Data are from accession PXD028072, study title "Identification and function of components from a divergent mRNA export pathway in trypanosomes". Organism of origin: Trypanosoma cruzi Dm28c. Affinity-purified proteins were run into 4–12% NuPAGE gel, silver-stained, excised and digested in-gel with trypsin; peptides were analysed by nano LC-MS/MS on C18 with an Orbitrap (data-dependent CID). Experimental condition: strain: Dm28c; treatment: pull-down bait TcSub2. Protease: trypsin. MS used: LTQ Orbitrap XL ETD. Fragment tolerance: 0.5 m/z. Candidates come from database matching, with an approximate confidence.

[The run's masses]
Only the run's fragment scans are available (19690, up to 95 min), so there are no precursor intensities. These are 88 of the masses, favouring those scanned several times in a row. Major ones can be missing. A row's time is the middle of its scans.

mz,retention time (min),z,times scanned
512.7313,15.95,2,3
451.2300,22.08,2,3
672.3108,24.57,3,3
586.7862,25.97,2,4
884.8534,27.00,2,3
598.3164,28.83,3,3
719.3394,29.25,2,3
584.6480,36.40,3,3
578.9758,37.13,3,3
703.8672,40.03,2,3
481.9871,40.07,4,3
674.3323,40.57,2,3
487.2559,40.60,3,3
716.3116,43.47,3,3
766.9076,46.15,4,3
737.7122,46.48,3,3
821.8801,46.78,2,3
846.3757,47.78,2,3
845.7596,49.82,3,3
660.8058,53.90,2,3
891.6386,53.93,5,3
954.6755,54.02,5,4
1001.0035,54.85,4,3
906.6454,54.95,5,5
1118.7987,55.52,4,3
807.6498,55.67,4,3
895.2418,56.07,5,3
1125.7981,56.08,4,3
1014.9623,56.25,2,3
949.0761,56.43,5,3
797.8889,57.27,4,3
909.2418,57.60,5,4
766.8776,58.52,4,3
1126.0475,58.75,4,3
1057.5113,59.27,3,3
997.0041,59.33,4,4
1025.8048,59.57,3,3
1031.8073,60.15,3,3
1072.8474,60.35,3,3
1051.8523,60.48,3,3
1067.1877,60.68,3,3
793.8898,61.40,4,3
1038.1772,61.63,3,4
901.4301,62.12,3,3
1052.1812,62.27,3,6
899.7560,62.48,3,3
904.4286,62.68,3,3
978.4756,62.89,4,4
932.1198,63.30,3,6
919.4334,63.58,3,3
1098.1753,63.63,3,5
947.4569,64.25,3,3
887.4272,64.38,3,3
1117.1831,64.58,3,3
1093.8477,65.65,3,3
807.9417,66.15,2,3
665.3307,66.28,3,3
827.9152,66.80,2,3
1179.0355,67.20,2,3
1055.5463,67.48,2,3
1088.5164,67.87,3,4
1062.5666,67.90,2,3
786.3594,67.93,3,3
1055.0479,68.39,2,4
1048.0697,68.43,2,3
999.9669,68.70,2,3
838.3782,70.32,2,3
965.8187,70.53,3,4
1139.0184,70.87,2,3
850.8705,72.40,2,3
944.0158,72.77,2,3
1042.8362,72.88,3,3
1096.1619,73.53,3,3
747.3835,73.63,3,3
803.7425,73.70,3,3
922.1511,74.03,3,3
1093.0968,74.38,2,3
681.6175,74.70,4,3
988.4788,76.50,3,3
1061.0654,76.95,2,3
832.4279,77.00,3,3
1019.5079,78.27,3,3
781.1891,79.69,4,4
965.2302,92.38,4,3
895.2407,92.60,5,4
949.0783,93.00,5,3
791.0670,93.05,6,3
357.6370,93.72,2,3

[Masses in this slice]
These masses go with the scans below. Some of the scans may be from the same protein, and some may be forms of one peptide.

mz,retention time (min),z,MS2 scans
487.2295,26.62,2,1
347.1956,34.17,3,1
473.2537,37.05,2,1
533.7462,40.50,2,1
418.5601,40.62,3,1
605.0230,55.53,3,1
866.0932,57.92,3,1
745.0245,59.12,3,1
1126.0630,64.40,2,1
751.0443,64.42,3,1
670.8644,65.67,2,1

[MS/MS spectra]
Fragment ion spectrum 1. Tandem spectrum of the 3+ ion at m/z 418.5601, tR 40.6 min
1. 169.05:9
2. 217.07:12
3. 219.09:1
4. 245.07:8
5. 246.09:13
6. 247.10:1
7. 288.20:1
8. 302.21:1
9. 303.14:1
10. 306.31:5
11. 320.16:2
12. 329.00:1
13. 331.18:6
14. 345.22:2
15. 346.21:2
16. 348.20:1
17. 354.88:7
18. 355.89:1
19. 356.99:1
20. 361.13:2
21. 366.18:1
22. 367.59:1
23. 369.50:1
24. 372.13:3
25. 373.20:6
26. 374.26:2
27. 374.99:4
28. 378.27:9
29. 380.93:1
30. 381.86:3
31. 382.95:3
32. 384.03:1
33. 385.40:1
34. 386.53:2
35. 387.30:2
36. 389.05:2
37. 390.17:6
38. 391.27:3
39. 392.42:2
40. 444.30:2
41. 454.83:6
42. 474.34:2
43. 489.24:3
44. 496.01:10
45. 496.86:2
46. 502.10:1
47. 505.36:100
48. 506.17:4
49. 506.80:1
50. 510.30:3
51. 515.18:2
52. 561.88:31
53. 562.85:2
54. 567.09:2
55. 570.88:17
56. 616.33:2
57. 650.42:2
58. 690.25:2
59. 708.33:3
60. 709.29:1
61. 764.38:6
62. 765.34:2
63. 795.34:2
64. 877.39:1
Top candidate: IMTISPHIDAR - high
Peaks accounted for:
  217.07 a2
  245.07 b2
  246.09 y2
  306.31 y5(2+)
  354.88 y6(2+)
  361.13 y3
  454.83 y8(2+)
  474.34 y4
  496.01 b9-18(2+)
  505.36 y9(2+)
  561.88 y10-18(2+)
  570.88 y10(2+)
  708.33 y6
  709.29 y6+i
  795.34 y7

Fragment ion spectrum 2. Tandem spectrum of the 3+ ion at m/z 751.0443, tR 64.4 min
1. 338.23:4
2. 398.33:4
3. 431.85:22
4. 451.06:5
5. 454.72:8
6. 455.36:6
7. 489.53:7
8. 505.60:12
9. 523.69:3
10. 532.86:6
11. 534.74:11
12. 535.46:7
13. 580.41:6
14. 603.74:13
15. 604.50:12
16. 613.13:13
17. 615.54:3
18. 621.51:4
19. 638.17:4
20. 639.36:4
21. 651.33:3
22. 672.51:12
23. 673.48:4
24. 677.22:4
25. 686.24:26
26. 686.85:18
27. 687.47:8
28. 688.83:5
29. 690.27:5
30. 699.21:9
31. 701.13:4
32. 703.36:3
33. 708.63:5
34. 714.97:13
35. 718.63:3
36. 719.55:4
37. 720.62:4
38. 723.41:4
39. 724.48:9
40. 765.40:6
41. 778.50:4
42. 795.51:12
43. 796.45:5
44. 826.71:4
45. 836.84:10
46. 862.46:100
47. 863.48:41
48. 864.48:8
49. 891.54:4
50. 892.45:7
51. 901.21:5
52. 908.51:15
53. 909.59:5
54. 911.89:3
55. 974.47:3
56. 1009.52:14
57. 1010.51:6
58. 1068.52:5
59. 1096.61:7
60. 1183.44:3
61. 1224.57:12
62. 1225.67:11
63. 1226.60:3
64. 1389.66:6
Top candidate: NPSLVNVALC[Carbamidomethyl]SSFPNAEIYR - high
Peaks accounted for:
  338.23 y2
  431.85 y7(2+)
  454.72 b9(2+)
  505.60 y8(2+)
  534.74 b10(2+)
  580.41 y4
  613.13 b12-18(2+)
  651.33 y5
  672.51 y11(2+)
  724.48 b7
  765.40 y6
  778.50 b8-17
  795.51 b8
  796.45 b8+i
  836.84 b16(2+)
  862.46 y7
  863.48 y7+i
  891.54 b9-17
  908.51 b9
  909.59 b9+i
  1009.52 y8
  1010.51 y8+i
  1068.52 b10
  1096.61 y9
  1224.57 b12-18
  1225.67 b12-18+i
  1389.66 b13

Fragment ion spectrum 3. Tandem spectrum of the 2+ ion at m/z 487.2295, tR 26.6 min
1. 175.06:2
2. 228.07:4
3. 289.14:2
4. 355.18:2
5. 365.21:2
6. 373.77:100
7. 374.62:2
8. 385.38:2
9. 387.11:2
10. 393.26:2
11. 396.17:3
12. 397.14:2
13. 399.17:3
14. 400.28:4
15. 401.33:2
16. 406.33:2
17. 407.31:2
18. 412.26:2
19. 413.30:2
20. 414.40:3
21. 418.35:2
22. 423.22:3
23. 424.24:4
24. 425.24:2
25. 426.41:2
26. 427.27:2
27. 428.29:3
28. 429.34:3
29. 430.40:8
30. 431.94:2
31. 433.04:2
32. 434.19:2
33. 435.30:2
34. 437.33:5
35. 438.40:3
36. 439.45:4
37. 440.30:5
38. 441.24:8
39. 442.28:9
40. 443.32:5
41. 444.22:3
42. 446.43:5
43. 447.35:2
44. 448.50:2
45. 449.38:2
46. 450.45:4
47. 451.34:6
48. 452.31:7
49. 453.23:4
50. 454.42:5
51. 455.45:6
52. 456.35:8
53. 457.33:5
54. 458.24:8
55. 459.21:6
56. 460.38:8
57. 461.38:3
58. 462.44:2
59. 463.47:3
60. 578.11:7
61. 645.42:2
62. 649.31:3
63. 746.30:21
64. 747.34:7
Top candidate: GGLPAC[Carbamidomethyl]ENR - high
Peaks accounted for:
  175.06 y1
  228.07 b3
  289.14 y2
  373.77 y6(2+)
  396.17 b5
  578.11 y4
  649.31 y5
  746.30 y6
  747.34 y6+i

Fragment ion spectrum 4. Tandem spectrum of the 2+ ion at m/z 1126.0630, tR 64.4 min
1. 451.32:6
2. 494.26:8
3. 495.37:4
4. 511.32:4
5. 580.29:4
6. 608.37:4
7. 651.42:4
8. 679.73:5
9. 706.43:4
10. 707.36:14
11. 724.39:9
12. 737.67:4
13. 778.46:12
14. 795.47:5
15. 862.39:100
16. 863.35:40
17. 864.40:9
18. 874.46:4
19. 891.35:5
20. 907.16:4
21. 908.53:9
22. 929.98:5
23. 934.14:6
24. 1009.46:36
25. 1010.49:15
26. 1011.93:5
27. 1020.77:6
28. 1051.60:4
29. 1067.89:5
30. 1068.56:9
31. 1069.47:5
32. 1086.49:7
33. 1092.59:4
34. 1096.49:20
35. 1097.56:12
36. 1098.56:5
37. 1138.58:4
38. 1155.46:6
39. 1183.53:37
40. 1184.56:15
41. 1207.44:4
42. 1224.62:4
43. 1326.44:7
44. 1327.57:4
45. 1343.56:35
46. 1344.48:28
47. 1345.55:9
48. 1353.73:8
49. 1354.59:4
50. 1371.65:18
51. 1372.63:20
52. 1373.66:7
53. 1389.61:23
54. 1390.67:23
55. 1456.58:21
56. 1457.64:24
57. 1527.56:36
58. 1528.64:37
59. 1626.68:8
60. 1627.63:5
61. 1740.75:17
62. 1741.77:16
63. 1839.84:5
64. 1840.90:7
The same neutral mass as scan 2, in a different charge state and at about the same time. The peaks in common include that scan's b9, b10, b13, y4, y5, y7, y8 and y9.
Top candidate: NPSLVNVALC[Carbamidomethyl]SSFPNAEIYR - high
Peaks accounted for:
  451.32 y3
  494.26 b5-17
  511.32 b5
  580.29 y4
  608.37 b6-17
  651.42 y5
  706.43 b7-18
  707.36 b7-17
  724.39 b7
  778.46 b8-17
  795.47 b8
  862.39 y7
  863.35 y7+i
  891.35 b9-17
  908.53 b9
  1009.46 y8
  1010.49 y8+i
  1051.60 b10-17
  1068.56 b10
  1069.47 b10+i
  1096.49 y9
  1097.56 y9+i
  1138.58 b11-17
  1155.46 b11
  1183.53 y10
  1184.56 y10+i
  1224.62 b12-18
  1326.44 y11-17
  1327.57 y11-17+i
  1343.56 y11
  1344.48 y11+i
  1371.65 b13-18
  1372.63 b13-17
  1373.66 b13-17+i
  1389.61 b13
  1390.67 b13+i
  1456.58 y12
  1457.64 y12+i
  1527.56 y13
  1528.64 y13+i
  1626.68 y14
  1627.63 y14+i
  1740.75 y15
  1741.77 y15+i
  1839.84 y16

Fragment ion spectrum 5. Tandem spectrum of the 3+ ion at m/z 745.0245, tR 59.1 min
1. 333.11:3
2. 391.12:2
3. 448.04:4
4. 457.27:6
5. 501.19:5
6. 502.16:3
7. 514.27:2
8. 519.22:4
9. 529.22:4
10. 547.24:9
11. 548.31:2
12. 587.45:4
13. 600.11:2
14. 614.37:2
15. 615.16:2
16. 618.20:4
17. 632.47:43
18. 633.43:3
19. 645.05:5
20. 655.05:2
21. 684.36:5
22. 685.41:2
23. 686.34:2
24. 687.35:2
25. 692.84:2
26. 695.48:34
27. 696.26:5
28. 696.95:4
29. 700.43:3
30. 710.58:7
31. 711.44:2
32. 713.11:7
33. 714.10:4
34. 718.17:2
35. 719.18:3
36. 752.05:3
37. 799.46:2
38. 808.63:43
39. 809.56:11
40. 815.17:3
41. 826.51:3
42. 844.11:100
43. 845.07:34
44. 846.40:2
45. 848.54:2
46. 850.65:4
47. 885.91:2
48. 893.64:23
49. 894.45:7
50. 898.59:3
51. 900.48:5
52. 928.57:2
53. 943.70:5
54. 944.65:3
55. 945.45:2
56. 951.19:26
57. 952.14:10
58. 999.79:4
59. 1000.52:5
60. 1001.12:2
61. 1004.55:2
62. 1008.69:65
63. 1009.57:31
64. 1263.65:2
Top candidate: GC[Carbamidomethyl]DDVALITDC[Carbamidomethyl]ISENLPGKR - high
Peaks accounted for:
  333.11 b3
  448.04 b4
  457.27 y4
  519.22 a5
  529.22 b5-18
  547.24 b5
  548.31 b5+i
  587.45 y10(2+)
  618.20 b6
  645.05 y11(2+)
  684.36 y6
  685.41 y6+i
  695.48 y12(2+)
  752.05 y13(2+)
  808.63 y14(2+)
  844.11 y15(2+)
  893.64 y16(2+)
  900.48 y8
  951.19 y17(2+)
  1008.69 y18(2+)

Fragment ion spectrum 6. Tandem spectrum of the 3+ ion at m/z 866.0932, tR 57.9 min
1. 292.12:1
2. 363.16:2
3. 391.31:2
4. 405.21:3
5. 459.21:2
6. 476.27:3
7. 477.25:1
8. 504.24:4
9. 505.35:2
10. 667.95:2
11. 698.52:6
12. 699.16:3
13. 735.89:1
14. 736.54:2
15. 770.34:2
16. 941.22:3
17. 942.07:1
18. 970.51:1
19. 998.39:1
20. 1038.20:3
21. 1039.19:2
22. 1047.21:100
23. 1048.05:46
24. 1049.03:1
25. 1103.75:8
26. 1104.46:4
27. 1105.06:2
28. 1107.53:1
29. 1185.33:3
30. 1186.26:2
Top candidate: VGAYIPDC[Carbamidomethyl]C[Carbamidomethyl]LLGGIHAEGPVINDR - fairly high
Peaks accounted for:
  476.27 a5
  504.24 b5
  941.22 y17(2+)
  1038.20 y19-18(2+)
  1047.21 y19(2+)
  1103.75 y20(2+)
  1185.33 y21(2+)

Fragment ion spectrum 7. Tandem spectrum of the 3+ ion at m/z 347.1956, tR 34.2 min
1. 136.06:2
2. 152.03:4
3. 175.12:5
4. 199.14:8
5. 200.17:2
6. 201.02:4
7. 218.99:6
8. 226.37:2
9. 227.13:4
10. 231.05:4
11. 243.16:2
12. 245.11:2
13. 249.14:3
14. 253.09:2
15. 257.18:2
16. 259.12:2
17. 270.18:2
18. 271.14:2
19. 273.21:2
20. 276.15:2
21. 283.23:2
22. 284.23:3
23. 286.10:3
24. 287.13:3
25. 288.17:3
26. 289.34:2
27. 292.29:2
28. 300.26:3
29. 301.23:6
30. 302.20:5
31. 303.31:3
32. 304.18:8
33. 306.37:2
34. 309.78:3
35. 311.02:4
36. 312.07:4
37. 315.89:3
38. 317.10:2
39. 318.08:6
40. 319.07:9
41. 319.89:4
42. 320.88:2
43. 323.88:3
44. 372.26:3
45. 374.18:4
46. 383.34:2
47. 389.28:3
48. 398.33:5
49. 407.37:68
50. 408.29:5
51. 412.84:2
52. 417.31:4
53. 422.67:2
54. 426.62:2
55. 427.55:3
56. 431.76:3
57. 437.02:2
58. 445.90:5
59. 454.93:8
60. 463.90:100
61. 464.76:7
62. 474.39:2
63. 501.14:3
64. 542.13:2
Top candidate: LLRPSVSHM - high
Peaks accounted for:
  199.14 a2
  227.13 b2
  287.13 y2
  374.18 y3
  407.37 y7(2+)
  463.90 y8(2+)

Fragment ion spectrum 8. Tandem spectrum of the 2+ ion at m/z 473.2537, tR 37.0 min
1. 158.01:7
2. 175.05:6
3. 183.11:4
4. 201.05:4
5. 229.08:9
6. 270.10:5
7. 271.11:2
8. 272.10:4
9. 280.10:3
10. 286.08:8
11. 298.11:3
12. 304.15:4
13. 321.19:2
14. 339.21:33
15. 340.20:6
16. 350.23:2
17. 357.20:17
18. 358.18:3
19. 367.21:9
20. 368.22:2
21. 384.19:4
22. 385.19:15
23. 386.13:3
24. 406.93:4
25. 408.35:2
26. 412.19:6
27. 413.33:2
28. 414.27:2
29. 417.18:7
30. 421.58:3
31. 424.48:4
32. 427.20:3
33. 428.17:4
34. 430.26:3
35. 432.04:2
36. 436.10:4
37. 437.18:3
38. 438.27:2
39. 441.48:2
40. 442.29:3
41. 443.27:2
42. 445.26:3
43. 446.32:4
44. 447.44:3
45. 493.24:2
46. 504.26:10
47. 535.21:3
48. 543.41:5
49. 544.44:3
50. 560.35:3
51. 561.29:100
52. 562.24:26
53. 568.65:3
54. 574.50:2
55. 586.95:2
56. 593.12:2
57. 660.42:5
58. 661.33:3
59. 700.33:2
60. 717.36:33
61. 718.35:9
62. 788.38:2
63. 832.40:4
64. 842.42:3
Top candidate: LDGVGSIER - high
Peaks accounted for:
  175.05 y1
  201.05 a2
  229.08 b2
  286.08 b3
  304.15 y2
  357.20 a4
  367.21 b4-18
  368.22 b4-18+i
  385.19 b4
  386.13 b4+i
  417.18 y3
  442.29 b5
  504.26 y4
  561.29 y5
  562.24 y5+i
  660.42 y6
  700.33 y7-17
  717.36 y7
  718.35 y7+i
  832.40 y8

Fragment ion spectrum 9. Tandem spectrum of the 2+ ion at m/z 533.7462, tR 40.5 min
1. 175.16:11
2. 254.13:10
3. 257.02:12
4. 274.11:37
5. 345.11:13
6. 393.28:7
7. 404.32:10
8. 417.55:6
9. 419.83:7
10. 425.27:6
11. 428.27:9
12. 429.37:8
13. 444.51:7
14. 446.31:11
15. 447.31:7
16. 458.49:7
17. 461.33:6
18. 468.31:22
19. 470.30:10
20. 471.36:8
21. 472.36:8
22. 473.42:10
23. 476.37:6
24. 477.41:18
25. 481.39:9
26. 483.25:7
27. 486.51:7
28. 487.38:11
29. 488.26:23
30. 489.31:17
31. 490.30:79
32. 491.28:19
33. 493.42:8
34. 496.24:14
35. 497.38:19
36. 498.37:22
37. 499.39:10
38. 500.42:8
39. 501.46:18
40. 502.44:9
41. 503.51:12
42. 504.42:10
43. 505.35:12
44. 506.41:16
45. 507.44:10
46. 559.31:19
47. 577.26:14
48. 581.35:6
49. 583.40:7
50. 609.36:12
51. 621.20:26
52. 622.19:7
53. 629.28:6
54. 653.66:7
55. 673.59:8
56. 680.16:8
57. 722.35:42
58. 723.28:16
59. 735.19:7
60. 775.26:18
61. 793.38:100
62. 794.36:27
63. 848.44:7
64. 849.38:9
Top candidate: LC[Carbamidomethyl]ATMPSMR - high
Peaks accounted for:
  175.16 y1
  274.11 b2
  345.11 b3
  393.28 y3
  428.27 b4-18
  446.31 b4
  477.41 y8(2+)
  490.30 y4
  491.28 y4+i
  559.31 b5-18
  577.26 b5
  621.20 y5
  622.19 y5+i
  722.35 y6
  723.28 y6+i
  793.38 y7
  794.36 y7+i

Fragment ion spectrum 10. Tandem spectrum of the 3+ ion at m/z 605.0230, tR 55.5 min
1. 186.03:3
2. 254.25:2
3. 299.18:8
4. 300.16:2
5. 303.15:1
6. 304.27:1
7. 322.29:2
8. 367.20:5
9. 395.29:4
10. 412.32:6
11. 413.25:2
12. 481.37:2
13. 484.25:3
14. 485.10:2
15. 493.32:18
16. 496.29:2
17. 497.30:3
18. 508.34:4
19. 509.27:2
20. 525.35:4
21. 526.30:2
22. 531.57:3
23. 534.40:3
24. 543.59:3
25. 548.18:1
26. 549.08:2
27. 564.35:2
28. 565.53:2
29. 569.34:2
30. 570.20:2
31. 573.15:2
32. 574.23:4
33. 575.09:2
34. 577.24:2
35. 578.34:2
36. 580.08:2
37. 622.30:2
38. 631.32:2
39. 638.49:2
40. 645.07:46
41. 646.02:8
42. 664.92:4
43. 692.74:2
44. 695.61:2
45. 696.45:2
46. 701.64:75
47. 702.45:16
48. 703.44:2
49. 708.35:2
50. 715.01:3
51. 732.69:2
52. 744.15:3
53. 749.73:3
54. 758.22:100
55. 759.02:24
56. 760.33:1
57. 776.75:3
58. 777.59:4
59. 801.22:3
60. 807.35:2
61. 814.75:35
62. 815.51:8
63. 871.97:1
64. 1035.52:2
Top candidate: ANILILNSELNTITKR - high
Peaks accounted for:
  186.03 b2
  299.18 b3
  395.29 b4-17
  412.32 b4
  413.25 b4+i
  497.30 a5
  508.34 b5-17
  509.27 b5-17+i
  525.35 b5
  526.30 b5+i
  531.57 y9(2+)
  645.07 y11(2+)
  701.64 y12(2+)
  758.22 y13(2+)
  814.75 y14(2+)

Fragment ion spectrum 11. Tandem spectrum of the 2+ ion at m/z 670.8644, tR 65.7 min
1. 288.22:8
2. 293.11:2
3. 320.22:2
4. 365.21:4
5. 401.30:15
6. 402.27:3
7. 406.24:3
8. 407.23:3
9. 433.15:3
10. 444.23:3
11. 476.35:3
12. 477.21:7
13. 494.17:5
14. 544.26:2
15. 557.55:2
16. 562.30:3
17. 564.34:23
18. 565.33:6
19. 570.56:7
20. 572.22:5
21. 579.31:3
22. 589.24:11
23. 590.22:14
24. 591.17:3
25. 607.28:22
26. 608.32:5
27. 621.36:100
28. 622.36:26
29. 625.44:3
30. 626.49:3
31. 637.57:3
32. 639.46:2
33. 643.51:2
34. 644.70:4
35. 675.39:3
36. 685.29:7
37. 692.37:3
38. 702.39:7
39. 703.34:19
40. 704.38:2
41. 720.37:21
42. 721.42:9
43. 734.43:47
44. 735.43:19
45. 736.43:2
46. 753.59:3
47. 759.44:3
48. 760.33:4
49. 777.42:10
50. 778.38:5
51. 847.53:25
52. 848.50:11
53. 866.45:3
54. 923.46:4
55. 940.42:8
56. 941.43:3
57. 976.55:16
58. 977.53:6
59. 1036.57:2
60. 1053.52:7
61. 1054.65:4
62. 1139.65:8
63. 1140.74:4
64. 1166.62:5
Top candidate: SNYELIGYLLR - high
Peaks accounted for:
  288.22 y2
  365.21 b3
  401.30 y3
  402.27 y3+i
  477.21 b4-17
  494.17 b4
  564.34 y4
  565.33 y4+i
  579.31 a5
  589.24 b5-18
  590.22 b5-17
  591.17 b5-17+i
  607.28 b5
  608.32 b5+i
  621.36 y5
  622.36 y5+i
  692.37 a6
  702.39 b6-18
  703.34 b6-17
  704.38 b6-17+i
  720.37 b6
  721.42 b6+i
  734.43 y6
  735.43 y6+i
  759.44 b7-18
  760.33 b7-17
  777.42 b7
  778.38 b7+i
  847.53 y7
  848.50 y7+i
  923.46 b8-17
  940.42 b8
  941.43 b8+i
  976.55 y8
  977.53 y8+i
  1036.57 b9-17
  1053.52 b9
  1054.65 b9+i
  1139.65 y9
  1140.74 y9+i
  1166.62 b10

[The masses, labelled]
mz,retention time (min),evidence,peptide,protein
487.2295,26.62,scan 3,GGLPAC[Carbamidomethyl]ENR,N-acetylglucosamine-6-phosphate deacetylase-like protein (V5C012)
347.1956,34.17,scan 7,LLRPSVSHM,N-acetylglucosamine-6-phosphate deacetylase-like protein (V5C012)
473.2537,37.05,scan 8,LDGVGSIER,N-acetylglucosamine-6-phosphate deacetylase-like protein (V5C012)
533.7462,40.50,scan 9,LC[Carbamidomethyl]ATMPSMR,N-acetylglucosamine-6-phosphate deacetylase-like protein (V5C012)
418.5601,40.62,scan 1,IMTISPHIDAR,N-acetylglucosamine-6-phosphate deacetylase-like protein (V5C012)
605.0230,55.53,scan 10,ANILILNSELNTITKR,N-acetylglucosamine-6-phosphate deacetylase-like protein (V5C012)
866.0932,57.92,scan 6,VGAYIPDC[Carbamidomethyl]C[Carbamidomethyl]LLGGIHAEGPVINDR,N-acetylglucosamine-6-phosphate deacetylase-like protein (V5C012)
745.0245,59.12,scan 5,GC[Carbamidomethyl]DDVALITDC[Carbamidomethyl]ISENLPGKR,N-acetylglucosamine-6-phosphate deacetylase-like protein (V5C012)
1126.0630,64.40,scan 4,NPSLVNVALC[Carbamidomethyl]SSFPNAEIYR,N-acetylglucosamine-6-phosphate deacetylase-like protein (V5C012)
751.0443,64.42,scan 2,NPSLVNVALC[Carbamidomethyl]SSFPNAEIYR,N-acetylglucosamine-6-phosphate deacetylase-like protein (V5C012)
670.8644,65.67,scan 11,SNYELIGYLLR,N-acetylglucosamine-6-phosphate deacetylase-like protein (V5C012)

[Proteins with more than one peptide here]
- Scans 1, 2, 3, 4, 5, 6, 7, 8, 9, 10 and 11: 10 peptides of N-acetylglucosamine-6-phosphate deacetylase-like protein (TCDM_01242, V5C012). These scans cover residues 128-160, 169-199, 249-268, 297-316, 384-392, 396-411 and 425-433 of its 433 residues.